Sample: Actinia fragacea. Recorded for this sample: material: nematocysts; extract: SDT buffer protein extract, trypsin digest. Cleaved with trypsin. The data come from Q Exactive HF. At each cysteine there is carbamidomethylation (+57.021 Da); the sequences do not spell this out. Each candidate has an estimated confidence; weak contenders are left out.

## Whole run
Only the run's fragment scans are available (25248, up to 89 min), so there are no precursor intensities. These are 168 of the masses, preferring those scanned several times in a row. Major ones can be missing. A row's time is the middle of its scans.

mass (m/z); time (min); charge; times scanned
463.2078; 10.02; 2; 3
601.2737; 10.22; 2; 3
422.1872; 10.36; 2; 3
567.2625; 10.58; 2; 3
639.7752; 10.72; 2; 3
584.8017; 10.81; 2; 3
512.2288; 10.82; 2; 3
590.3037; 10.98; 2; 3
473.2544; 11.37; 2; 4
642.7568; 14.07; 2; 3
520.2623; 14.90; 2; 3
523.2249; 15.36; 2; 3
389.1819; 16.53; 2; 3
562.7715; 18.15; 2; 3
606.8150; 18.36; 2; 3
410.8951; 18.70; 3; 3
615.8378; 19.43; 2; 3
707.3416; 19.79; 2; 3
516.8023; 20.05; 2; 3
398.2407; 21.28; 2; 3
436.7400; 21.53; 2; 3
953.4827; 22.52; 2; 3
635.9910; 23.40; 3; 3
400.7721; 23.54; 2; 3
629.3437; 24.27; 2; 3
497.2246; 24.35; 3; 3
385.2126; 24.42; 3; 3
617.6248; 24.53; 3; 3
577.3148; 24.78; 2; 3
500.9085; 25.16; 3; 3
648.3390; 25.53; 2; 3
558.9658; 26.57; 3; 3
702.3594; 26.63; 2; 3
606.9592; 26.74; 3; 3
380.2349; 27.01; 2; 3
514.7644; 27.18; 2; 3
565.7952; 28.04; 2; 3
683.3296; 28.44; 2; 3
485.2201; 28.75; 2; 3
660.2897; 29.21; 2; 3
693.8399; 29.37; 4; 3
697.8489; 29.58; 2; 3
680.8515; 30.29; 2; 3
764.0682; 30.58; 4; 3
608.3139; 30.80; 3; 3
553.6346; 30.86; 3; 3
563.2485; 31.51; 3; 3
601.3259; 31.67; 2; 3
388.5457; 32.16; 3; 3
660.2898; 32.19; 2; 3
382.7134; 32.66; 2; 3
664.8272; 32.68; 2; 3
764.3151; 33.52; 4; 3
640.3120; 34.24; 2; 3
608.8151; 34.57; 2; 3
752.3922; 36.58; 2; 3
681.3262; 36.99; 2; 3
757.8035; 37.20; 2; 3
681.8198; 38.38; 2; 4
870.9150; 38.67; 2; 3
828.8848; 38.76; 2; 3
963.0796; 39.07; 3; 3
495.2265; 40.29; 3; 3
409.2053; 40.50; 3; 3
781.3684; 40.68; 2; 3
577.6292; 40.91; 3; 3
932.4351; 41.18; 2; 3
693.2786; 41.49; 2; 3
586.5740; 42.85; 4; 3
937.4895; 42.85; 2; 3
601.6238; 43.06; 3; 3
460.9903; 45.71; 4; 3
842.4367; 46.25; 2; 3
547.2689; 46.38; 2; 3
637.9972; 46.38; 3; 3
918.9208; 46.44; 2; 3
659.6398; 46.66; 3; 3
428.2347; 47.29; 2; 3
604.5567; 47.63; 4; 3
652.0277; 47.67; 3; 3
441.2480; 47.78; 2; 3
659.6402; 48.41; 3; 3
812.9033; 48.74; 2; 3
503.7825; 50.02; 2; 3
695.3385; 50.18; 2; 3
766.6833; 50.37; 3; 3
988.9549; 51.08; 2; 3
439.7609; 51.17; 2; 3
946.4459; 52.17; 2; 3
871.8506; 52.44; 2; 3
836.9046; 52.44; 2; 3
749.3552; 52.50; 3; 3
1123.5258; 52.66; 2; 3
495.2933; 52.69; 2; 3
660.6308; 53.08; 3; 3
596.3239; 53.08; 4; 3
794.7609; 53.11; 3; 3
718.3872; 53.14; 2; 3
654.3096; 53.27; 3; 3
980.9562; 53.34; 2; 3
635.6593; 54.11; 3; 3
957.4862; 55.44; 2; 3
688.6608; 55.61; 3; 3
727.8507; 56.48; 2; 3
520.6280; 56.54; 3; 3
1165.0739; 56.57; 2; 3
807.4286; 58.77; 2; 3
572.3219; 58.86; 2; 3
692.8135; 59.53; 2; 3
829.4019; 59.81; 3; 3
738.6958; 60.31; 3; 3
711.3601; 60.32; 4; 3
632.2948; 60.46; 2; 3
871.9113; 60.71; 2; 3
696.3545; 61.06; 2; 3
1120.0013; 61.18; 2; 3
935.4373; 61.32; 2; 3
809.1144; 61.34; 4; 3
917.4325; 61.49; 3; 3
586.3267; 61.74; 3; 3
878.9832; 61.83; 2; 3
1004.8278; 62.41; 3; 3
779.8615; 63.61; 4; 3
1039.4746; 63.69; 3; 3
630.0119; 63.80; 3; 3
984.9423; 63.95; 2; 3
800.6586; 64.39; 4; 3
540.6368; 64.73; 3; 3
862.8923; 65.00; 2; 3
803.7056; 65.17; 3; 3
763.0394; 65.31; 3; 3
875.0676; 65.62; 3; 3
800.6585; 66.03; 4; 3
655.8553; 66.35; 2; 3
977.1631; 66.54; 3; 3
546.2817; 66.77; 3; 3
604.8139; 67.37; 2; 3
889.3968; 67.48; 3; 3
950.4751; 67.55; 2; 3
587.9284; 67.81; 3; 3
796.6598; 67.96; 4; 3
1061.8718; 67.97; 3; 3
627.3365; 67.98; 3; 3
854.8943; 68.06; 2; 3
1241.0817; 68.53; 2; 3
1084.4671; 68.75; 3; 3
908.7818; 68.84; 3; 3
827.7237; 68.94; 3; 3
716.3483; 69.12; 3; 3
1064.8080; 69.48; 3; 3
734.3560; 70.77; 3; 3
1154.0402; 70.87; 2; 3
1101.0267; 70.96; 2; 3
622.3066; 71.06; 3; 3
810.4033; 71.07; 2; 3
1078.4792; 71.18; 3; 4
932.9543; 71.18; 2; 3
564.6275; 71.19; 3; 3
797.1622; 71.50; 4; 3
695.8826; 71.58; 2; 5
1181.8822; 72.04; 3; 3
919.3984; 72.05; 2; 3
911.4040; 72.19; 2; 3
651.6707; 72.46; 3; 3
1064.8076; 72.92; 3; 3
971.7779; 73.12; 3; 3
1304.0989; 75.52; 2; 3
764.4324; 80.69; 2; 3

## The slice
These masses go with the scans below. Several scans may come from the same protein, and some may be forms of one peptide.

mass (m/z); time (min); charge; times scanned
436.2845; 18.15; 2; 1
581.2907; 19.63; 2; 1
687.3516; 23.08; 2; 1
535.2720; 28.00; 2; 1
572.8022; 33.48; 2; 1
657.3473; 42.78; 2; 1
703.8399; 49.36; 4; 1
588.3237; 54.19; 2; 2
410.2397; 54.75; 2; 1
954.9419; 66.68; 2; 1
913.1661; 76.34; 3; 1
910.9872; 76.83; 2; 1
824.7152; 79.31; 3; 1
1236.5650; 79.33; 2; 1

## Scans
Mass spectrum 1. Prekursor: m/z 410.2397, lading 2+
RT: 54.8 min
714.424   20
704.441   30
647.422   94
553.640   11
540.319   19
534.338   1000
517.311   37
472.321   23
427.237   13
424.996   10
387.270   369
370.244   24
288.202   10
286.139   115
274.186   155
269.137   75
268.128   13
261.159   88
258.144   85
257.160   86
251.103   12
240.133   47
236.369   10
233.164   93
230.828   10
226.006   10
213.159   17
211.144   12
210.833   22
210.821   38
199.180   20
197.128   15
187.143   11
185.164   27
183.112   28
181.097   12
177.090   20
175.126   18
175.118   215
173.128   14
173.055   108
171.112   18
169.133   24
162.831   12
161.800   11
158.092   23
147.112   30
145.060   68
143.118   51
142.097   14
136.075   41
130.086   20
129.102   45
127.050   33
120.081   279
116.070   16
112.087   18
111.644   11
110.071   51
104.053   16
Suggested sequence: DGLFLVR [0.99]
From: Tyrosine-protein kinase (LOC116300556, A0A6P8I9M1, Actinia tenebrosa)
Ions assigned:
112.087: immonium R-17
120.081: immonium F
143.118: internal-GL-28
145.060: a2
158.092: y1-17
171.112: internal-GL
173.055: b2
175.118: y1
185.164: internal-LV-28
213.159: internal-LV
233.164: internal-LF-28
257.160: y2-17
258.144: a3
261.159: internal-LF
268.128: b3-18
274.186: y2
286.139: b3
370.244: y3-17
387.270: y3
517.311: y4-17
534.338: y4
647.422: y5
704.441: y6

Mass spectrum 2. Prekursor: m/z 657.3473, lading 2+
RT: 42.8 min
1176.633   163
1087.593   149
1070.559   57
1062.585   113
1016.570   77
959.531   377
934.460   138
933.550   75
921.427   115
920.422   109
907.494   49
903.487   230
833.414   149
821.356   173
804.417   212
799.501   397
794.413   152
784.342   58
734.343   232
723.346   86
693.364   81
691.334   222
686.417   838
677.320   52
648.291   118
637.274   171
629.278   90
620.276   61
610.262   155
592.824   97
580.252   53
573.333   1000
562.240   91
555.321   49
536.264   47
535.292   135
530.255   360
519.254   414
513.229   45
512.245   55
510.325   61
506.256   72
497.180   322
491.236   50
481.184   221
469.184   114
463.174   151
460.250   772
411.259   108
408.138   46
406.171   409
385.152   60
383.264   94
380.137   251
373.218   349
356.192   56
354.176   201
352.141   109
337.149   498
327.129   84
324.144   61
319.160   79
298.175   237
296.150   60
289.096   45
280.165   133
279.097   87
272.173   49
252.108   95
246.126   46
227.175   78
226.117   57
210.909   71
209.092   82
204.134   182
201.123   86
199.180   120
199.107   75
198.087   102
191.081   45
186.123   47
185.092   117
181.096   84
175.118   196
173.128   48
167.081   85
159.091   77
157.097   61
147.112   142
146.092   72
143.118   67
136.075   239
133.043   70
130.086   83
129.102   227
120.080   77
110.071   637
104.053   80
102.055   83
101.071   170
Suggested sequence: EPQCLILSPTR [0.99]
From: RNA helicase (LOC116302716, A0A6P8IMB1, Actinia tenebrosa)
Ions assigned:
101.071: immonium Q
102.055: a1
133.043: immonium C(cam)
175.118: y1
199.107: a2
209.092: b2-18
280.165: internal-LSP-18
298.175: internal-LSP
337.149: b3-18
356.192: y3-17
373.218: y3
411.259: internal-ILSP
460.250: y4
497.180: b4-18
535.292: y9-18^2+
555.321: y5-18
573.333: y5
592.824: y10^2+
610.262: b5-18
686.417: y6
723.346: b6-18
799.501: y7
959.531: y8
1070.559: y9-17
1087.593: y9

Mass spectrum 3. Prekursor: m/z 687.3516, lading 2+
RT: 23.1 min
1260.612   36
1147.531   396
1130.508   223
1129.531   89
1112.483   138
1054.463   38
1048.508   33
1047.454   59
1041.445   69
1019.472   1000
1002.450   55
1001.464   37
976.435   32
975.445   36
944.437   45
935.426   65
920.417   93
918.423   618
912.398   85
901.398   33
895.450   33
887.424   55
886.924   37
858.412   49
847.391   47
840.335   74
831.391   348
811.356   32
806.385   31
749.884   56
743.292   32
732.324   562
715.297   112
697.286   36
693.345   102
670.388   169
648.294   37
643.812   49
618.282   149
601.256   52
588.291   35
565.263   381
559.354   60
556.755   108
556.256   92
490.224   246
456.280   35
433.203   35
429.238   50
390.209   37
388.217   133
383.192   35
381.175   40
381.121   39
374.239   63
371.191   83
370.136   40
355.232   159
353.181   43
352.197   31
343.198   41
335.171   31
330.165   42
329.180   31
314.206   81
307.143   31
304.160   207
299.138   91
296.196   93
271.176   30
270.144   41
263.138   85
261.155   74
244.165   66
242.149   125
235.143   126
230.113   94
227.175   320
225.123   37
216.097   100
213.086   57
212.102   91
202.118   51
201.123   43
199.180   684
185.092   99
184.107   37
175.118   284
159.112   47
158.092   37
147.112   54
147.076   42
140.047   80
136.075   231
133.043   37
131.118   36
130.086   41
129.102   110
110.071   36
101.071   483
Suggested sequence: no reliable match

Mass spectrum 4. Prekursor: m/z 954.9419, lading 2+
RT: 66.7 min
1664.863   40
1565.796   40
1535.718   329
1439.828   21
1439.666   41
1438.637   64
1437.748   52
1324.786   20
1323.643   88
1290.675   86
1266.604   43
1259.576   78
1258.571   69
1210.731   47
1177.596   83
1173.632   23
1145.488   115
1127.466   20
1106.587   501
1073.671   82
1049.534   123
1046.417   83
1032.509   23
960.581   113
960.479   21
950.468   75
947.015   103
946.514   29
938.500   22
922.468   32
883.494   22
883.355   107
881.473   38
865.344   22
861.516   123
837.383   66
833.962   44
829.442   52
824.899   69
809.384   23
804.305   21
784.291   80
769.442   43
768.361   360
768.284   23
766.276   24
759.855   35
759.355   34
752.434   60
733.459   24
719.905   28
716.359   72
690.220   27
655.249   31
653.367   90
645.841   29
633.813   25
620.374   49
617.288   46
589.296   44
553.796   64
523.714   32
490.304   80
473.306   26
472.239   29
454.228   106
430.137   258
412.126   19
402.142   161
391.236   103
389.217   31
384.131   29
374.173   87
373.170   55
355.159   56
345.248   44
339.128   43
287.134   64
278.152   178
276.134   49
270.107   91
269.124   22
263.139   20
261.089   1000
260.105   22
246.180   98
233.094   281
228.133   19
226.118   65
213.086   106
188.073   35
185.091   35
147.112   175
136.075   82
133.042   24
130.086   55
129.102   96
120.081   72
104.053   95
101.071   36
Suggested sequence: not identified

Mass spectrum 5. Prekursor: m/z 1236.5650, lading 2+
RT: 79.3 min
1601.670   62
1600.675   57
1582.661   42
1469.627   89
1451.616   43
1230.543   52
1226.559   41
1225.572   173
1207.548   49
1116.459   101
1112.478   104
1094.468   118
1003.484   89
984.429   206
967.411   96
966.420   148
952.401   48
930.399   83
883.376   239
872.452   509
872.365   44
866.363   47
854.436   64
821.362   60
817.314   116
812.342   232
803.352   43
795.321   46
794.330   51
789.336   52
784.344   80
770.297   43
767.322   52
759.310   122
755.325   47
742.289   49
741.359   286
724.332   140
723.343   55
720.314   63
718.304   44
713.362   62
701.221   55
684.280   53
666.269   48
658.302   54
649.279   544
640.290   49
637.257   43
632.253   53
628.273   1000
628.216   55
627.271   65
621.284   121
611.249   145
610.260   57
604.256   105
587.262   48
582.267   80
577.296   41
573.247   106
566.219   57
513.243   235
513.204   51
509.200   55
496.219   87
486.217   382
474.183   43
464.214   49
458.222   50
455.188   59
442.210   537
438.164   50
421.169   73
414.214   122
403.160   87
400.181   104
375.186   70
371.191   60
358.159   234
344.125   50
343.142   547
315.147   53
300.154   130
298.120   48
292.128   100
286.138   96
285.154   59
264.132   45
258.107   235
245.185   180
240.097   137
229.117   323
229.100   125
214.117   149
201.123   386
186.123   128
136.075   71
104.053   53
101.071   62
Suggested sequence: DIEQYYATQIDEMPMNVADLI [0.99]
From: RNA helicase (LOC116302716, A0A6P8IMB1, Actinia tenebrosa)
Ions assigned:
101.071: immonium Q
104.053: immonium M
136.075: immonium Y
201.123: a2
229.117: b2
245.185: y2
285.154: internal-NVA
286.138: internal-VAD
300.154: internal-ADL
343.142: internal-PMN
358.159: b3
371.191: internal-IEQ
400.181: internal-NVAD
403.160: internal-EQY-18
421.169: internal-EQY
442.210: internal-PMNV
455.188: internal-QYY
458.222: a4
464.214: internal-YATQ
474.183: internal-MPMN
486.217: b4
513.243: internal-PMNVA
621.284: a5
628.273: internal-PMNVAD
632.253: b5-17
649.279: b5
784.344: a6
794.330: b6-18
795.321: b6-17
812.342: b6
854.436: y8-18
866.363: b7-17
872.452: y8
883.376: b7
966.420: b8-18
967.411: b8-17
984.429: b8
1003.484: y9
1094.468: b9-18
1112.478: b9
1207.548: b10-18
1225.572: b10
1230.543: y11-17
1451.616: b12-18
1469.627: b12
1582.661: b13-18
1600.675: b13
1601.670: b13 iso1

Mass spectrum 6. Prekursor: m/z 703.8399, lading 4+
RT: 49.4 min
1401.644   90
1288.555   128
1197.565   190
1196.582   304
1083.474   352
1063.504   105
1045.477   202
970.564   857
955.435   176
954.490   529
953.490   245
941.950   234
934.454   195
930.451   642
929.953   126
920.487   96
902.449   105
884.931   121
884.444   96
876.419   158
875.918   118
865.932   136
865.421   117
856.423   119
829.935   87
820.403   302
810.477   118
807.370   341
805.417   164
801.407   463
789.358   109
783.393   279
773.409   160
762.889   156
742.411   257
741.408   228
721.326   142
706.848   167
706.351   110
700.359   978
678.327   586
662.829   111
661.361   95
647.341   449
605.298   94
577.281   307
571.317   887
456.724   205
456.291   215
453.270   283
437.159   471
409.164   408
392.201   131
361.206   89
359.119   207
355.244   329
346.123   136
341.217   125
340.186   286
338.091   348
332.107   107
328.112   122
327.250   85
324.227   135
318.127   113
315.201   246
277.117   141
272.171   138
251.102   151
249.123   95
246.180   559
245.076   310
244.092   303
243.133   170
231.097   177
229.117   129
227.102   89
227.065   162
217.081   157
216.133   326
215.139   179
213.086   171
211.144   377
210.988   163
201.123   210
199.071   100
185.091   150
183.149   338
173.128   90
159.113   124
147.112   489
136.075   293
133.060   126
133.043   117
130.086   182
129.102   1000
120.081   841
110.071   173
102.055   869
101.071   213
Suggested sequence: RVVTDETEDQDLSKIEFETSEDVK [0.99]
From: RNA helicase (LOC116302716, A0A6P8IMB1, Actinia tenebrosa)
Ions assigned:
101.071: immonium Q
102.055: immonium E
120.081: b2-17^2+
129.102: y1-18
130.086: y1-17
147.112: y1
173.128: internal-VT-28
199.071: internal-TD-18
201.123: internal-VT
213.086: internal-ET-18
215.139: internal-IE-28
216.133: internal-SK
217.081: internal-TD
227.065: internal-DE-18
229.117: internal-DL
231.097: internal-ET
243.133: internal-IE
244.092: internal-DQ
245.076: internal-DE
246.180: y2
249.123: internal-EF-28
277.117: internal-EF
318.127: internal-ETS
327.250: a3
328.112: internal-TDE-18
332.107: internal-SED
346.123: internal-TDE
355.244: b3
359.119: internal-DQD
361.206: y3
392.201: b7-18^2+
456.291: b4
456.724: b8-18^2+
571.317: b5
577.281: y5
662.829: y11^2+
678.327: y6
700.359: b6
706.351: y12^2+
706.848: y12^2+ iso1
762.889: y13^2+
773.409: a7
783.393: b7-18
789.358: y7-18
801.407: b7
807.370: y7
820.403: y14^2+
856.423: b15-18^2+
865.421: b15^2+
875.918: y15-17^2+
876.419: y15-17^2+ iso1
884.444: y15^2+
902.449: a8
929.953: b16^2+
930.451: b8
941.950: y16^2+
1045.477: b9
1083.474: y9
1288.555: b11
1401.644: b12

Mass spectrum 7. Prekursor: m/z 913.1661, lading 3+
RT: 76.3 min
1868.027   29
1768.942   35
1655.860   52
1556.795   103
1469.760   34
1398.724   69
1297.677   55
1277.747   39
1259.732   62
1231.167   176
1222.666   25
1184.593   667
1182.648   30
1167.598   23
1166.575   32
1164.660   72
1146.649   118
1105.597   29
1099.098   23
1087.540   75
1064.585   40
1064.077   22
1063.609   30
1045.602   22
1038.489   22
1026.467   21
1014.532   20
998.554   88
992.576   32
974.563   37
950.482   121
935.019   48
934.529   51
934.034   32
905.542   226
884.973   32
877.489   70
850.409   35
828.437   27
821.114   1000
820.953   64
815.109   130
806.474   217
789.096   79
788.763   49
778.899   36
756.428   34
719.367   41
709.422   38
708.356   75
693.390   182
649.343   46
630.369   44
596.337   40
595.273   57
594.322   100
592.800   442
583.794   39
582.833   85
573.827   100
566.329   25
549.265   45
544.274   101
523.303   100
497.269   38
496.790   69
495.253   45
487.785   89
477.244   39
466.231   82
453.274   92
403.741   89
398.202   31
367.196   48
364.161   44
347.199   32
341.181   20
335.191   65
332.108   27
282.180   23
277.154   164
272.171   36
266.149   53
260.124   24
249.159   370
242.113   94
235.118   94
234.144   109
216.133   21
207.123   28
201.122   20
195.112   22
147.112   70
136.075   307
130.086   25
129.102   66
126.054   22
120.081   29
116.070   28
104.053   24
Suggested sequence: YLPPATQVVLVSATLPHEILEMTSK [0.99]
From: RNA helicase (LOC116302716, A0A6P8IMB1, Actinia tenebrosa)
Ions assigned:
104.053: immonium M
129.102: y1-18
130.086: y1-17
136.075: immonium Y
147.112: y1
195.112: internal-PP
207.123: internal-PH-28
216.133: y2-18
234.144: y2
235.118: internal-PH
242.113: internal-SAT-18
249.159: a2
260.124: internal-SAT
266.149: internal-PPA
277.154: b2
335.191: y3
364.161: internal-PHE
367.196: internal-PPAT
398.202: internal-PATQ
466.231: y4
477.244: internal-LPHE
495.253: internal-PPATQ
497.269: internal-PATQV
544.274: y9^2+
583.794: y10-18^2+
592.800: y10^2+
594.322: internal-PPATQV
595.273: y5
596.337: internal-PATQVV
649.343: y11^2+
708.356: y6
719.367: internal-PHEILE
778.899: y14^2+
788.763: y22^3+
789.096: y22^3+ iso1
821.114: y23^3+
828.437: y15^2+
884.973: y16^2+
950.482: y8
1087.540: y9
1164.660: b11-17
1166.575: y10-18
1182.648: y22^2+
1184.593: y10
1231.167: y23^2+
1297.677: y11
1398.724: y12
1469.760: y13
1556.795: y14
1655.860: y15
1768.942: y16
1868.027: y17

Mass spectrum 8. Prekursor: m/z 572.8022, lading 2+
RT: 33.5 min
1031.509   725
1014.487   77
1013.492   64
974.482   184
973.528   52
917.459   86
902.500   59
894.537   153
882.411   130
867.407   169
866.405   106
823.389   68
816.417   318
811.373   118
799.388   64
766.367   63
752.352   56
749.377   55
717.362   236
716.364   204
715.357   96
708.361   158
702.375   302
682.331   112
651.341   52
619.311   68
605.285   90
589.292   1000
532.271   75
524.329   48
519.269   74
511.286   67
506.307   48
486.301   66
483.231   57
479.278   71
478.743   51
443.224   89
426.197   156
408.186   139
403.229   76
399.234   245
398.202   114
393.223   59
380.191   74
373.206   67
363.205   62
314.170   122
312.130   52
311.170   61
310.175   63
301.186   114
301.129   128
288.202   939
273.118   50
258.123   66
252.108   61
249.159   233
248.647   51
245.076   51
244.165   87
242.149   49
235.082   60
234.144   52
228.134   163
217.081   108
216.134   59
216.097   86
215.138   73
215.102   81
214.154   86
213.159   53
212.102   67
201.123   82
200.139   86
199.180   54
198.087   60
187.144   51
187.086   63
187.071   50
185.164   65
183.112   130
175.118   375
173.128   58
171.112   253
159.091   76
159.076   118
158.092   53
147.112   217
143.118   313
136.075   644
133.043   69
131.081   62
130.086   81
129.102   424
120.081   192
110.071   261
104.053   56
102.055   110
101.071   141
Suggested sequence: IGGTNIGEDIR [0.99]
From: RNA helicase (LOC116302716, A0A6P8IMB1, Actinia tenebrosa)
Ions assigned:
102.055: immonium E
131.081: internal-GT-28
143.118: a2
158.092: y1-17
159.076: internal-GT
171.112: b2
175.118: y1
187.071: internal-GE
198.087: internal-TN-18
200.139: a3
216.097: internal-TN
217.081: internal-ED-28
228.134: b3
245.076: internal-ED
273.118: internal-GTN
288.202: y2
311.170: b4-18
403.229: y3
426.197: b5-17
443.224: b5
478.743: y9-18^2+
532.271: y4
589.292: y5
702.375: y6
799.388: y7-17
816.417: y7
917.459: y8
974.482: y9
1013.492: y10-18
1014.487: y10-17
1031.509: y10

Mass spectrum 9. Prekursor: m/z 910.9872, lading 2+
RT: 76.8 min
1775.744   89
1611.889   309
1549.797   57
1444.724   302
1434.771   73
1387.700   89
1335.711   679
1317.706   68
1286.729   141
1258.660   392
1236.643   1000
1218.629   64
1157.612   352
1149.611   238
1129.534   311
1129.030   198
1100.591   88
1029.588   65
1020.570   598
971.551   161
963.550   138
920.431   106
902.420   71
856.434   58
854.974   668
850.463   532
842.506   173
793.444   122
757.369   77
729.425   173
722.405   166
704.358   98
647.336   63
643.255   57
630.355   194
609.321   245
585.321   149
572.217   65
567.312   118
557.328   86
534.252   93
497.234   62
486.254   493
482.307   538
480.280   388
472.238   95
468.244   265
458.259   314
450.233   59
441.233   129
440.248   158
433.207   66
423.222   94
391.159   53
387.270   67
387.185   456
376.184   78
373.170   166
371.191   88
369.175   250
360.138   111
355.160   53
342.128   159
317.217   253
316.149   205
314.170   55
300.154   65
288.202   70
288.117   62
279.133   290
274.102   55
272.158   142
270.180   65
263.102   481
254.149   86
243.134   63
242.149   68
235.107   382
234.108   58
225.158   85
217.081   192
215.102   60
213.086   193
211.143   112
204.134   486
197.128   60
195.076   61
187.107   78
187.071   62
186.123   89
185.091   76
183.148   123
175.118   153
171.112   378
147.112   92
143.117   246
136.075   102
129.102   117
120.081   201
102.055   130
Suggested sequence: GLTDVVSEGLGALEYIGK [0.99]
From: Protein FAM114A2-like (LOC116308794, A0A6P8J5Y7, Actinia tenebrosa)
Ions assigned:
102.055: immonium E
129.102: y1-18
136.075: immonium Y
143.117: a2
147.112: y1
171.112: b2
186.123: y2-18
187.071: internal-EG
187.107: y2-17
204.134: y2
215.102: internal-DV
217.081: internal-TD
242.149: internal-LGA
243.134: internal-LE
254.149: b3-18
272.158: b3
274.102: internal-SEG
300.154: internal-EGL
314.170: internal-DVV
316.149: internal-TDV
317.217: y3
369.175: b4-18
371.191: internal-GALE
373.170: internal-VSEG
387.185: b4
458.259: a5
468.244: b5-18
480.280: y4
486.254: b5
557.328: a6
567.312: b6-18
585.321: b6
609.321: y5
722.405: y6
793.444: y7
850.463: y8
963.550: y9
1020.570: y10
1149.611: y11
1218.629: y12-18
1236.643: y12
1317.706: y13-18
1335.711: y13
1434.771: y14
1549.797: y15
Another precursor seems to contribute: LPPDIGSLVELTVLEAR [z=2] - y1 175.118, b2 211.143, b4 423.222, y9 1029.588, y12 1286.729, y15 1611.889

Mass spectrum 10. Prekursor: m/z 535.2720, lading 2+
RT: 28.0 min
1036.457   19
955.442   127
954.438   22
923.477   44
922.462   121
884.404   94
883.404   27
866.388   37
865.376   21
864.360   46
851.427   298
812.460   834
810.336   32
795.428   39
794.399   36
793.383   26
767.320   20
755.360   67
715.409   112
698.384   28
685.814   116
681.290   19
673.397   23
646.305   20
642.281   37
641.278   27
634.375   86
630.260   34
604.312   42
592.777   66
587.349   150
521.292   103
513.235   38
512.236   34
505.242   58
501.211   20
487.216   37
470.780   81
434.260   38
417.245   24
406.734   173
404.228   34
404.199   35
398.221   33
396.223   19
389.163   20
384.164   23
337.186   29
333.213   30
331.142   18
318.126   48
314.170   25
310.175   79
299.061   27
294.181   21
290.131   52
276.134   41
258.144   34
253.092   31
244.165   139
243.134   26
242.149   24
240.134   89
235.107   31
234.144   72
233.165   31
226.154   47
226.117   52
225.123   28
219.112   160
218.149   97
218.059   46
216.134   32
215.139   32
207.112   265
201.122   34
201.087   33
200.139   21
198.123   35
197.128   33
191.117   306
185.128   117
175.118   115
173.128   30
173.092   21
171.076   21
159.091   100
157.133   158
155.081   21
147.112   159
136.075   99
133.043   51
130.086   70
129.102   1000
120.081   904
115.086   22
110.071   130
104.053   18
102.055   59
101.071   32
Suggested sequence: FAGCLSTVSK [0.99]
From: Protein FAM114A2-like (LOC116308794, A0A6P8J5Y7, Actinia tenebrosa)
Ions assigned:
120.081: immonium F
129.102: y1-18
130.086: y1-17
133.043: immonium C(cam)
147.112: y1
191.117: a2
216.134: y2-18
219.112: b2
234.144: y2
276.134: b3
331.142: internal-GCL
333.213: y3
434.260: y4
521.292: y5
634.375: y6
794.399: y7
851.427: y8
922.462: y9

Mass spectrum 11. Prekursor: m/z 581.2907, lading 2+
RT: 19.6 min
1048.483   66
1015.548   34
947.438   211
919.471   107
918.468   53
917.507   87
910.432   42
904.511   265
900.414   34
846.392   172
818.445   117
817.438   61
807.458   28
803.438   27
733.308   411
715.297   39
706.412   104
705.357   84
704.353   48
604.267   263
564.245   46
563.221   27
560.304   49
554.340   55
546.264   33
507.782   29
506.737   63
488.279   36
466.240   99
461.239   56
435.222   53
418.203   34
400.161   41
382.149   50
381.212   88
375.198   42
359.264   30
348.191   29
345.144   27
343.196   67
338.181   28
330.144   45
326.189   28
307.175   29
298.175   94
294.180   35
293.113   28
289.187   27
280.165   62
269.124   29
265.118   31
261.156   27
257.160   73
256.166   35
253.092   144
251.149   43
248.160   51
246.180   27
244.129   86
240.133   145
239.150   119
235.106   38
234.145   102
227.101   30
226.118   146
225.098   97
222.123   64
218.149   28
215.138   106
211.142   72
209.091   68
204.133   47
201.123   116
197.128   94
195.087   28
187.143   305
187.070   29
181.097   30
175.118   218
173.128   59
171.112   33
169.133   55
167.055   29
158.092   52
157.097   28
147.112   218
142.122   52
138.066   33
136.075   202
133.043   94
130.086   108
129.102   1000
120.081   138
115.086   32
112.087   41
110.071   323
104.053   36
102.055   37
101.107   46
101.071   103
Suggested sequence: LTTIEGENER [0.99]
From: Protein Hook homolog 3 (LOC116307080, A0A6P8J0T6, Actinia tenebrosa)
Ions assigned:
102.055: immonium E
112.087: immonium R-17
158.092: y1-17
175.118: y1
187.143: a2
197.128: b2-18
215.138: b2
298.175: b3-18
418.203: y3
604.267: y5
715.297: y6-18
733.308: y6
846.392: y7
947.438: y8
1048.483: y9
Another precursor seems to contribute: DKVISELNNK [z=2] - y1 147.112, b2 244.129, y2 261.156, b3 343.196, y3 375.198, y4 488.279, y6 704.353, y7 817.438

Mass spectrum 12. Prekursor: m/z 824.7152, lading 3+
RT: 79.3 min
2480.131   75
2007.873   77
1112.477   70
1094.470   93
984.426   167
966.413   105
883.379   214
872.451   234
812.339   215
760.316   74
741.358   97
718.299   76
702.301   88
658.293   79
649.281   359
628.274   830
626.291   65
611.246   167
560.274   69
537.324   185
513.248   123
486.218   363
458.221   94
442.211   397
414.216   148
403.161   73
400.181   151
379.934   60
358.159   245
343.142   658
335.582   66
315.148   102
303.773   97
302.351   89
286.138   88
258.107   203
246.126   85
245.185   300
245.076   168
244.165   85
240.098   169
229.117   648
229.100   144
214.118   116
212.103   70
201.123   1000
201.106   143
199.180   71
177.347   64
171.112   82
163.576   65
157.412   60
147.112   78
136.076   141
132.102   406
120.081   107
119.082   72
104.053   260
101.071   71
Same neutral mass as scan 5, in a different charge state and at about the same time. Recurring here: scan 5's b4, b5, b6, b7, b8, b9, y2 and y8.
Suggested sequence: DIEQYYATQIDEMPMNVADLI [0.99]
From: RNA helicase (LOC116302716, A0A6P8IMB1, Actinia tenebrosa)
Ions assigned:
101.071: immonium Q
104.053: immonium M
132.102: y1
136.076: immonium Y
171.112: internal-VA
201.106: internal-MP-28
201.123: a2
214.118: internal-NV
229.100: internal-MP
229.117: b2
240.098: internal-EQ-18
245.076: internal-DE
245.185: y2
258.107: internal-EQ
286.138: internal-VAD
343.142: internal-PMN
358.159: b3
400.181: internal-NVAD
442.211: internal-PMNV
458.221: a4
486.218: b4
513.248: internal-PMNVA
628.274: internal-PMNVAD
649.281: b5
812.339: b6
872.451: y8
883.379: b7
966.413: b8-18
984.426: b8
1094.470: b9-18
1112.477: b9

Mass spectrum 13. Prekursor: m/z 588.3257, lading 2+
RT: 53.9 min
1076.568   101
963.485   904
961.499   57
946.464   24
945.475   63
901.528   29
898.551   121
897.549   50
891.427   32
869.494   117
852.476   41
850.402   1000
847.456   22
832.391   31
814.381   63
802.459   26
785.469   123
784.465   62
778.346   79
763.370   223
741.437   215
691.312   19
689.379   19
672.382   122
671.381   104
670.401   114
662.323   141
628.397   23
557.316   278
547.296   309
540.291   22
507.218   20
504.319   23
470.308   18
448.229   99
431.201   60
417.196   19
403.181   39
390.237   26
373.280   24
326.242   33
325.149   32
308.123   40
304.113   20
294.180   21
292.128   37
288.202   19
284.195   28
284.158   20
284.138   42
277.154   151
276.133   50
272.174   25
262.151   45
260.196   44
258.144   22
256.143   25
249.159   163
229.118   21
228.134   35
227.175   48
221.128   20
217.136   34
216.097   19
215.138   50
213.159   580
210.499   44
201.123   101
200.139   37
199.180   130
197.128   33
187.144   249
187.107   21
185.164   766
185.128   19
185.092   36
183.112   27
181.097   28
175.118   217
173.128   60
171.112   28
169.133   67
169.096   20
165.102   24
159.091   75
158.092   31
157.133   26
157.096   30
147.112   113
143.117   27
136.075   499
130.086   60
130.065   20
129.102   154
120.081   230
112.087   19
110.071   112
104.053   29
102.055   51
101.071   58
Suggested sequence: VLISTDVWSR [0.99]
From: RNA helicase (LOC116302716, A0A6P8IMB1, Actinia tenebrosa)
Ions assigned:
112.087: immonium R-17
158.092: y1-17
159.091: immonium W
173.128: internal-IS-28
175.118: y1
183.112: internal-IS-18
185.164: a2
199.180: internal-LI-28
201.123: internal-IS
213.159: b2
227.175: internal-LI
262.151: y2
304.113: internal-STD
326.242: b3
403.181: internal-STDV
417.196: y7-17^2+
431.201: y3-17
448.229: y3
547.296: y4
662.323: y5
763.370: y6
832.391: y7-18
850.402: y7
945.475: y8-18
946.464: y8-17
963.485: y8
1076.568: y9
Another precursor seems to contribute: LYLINSPVVR [z=2] - b2 277.154, b3 390.237, y4 470.308, y6 671.381, y7 784.465, y8 897.549

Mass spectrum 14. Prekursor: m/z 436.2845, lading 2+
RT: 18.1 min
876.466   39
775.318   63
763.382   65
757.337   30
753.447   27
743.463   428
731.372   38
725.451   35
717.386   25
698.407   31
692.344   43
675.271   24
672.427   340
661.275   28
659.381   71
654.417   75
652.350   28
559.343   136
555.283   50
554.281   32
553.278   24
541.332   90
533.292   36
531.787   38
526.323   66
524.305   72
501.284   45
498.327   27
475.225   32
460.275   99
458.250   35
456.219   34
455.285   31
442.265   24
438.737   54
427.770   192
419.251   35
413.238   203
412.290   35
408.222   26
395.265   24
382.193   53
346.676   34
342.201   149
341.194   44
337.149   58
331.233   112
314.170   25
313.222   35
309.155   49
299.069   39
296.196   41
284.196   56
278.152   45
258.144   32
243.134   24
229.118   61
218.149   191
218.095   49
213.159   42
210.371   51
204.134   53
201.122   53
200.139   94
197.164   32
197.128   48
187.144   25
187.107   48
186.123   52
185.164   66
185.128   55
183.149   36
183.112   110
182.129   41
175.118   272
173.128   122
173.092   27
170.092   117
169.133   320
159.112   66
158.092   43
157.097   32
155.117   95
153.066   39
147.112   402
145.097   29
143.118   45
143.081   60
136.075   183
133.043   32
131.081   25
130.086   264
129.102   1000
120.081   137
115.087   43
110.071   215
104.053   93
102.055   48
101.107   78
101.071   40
Suggested sequence: KEIGILAK [0.55]; KIEGLIAK [0.05]; other [0.40]
The fragments do not clearly separate these candidates.
From: Serine/threonine-protein kinase 35-like (LOC116303739, A0A6P8IS71, Actinia tenebrosa), if the peptide is right
Ions assigned under the best match:
101.107: a1
102.055: immonium E
129.102: y1-18
130.086: y1-17
147.112: y1
200.139: y2-18
201.122: y2-17
218.149: y2
258.144: b2
284.196: internal-IGI
313.222: y3-18
331.233: y3
413.238: internal-EIGI
427.770: precursor-17^2+
524.305: b5-17
541.332: b5
654.417: b6
725.451: b7
743.463: y7

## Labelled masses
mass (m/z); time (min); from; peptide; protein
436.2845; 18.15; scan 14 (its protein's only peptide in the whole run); KEIGILAK (uncertain); Serine/threonine-protein kinase 35-like (A0A6P8IS71), if the peptide is right (rests on one peptide)
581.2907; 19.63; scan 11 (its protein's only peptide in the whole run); LTTIEGENER; Protein Hook homolog 3 (A0A6P8J0T6) (rests on one peptide)
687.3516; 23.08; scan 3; unassigned; -
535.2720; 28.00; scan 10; FAGCLSTVSK; Protein FAM114A2-like (A0A6P8J5Y7)
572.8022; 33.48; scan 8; IGGTNIGEDIR; RNA helicase (A0A6P8IMB1)
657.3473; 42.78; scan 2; EPQCLILSPTR; RNA helicase (A0A6P8IMB1)
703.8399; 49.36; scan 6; RVVTDETEDQDLSKIEFETSEDVK; RNA helicase (A0A6P8IMB1)
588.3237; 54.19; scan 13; VLISTDVWSR; RNA helicase (A0A6P8IMB1)
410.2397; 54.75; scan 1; DGLFLVR; Tyrosine-protein kinase (A0A6P8I9M1)
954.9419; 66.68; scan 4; unassigned; -
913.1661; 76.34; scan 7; YLPPATQVVLVSATLPHEILEMTSK; RNA helicase (A0A6P8IMB1)
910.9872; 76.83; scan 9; GLTDVVSEGLGALEYIGK; Protein FAM114A2-like (A0A6P8J5Y7)
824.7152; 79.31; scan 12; DIEQYYATQIDEMPMNVADLI; RNA helicase (A0A6P8IMB1)
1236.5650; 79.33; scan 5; DIEQYYATQIDEMPMNVADLI; RNA helicase (A0A6P8IMB1)

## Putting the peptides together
- Scans 2, 5, 6, 7, 8, 12 and 13: 6 peptides of RNA helicase (LOC116302716, A0A6P8IMB1, Actinia tenebrosa). These scans cover residues 9-32, 103-113, 138-148, 204-228, 327-336 and 388-408 of its 408 residues.
- Scans 9 and 10: 2 peptides of Protein FAM114A2-like (LOC116308794, A0A6P8J5Y7, Actinia tenebrosa). These scans cover residues 363-380 and 616-625 of its 676 residues.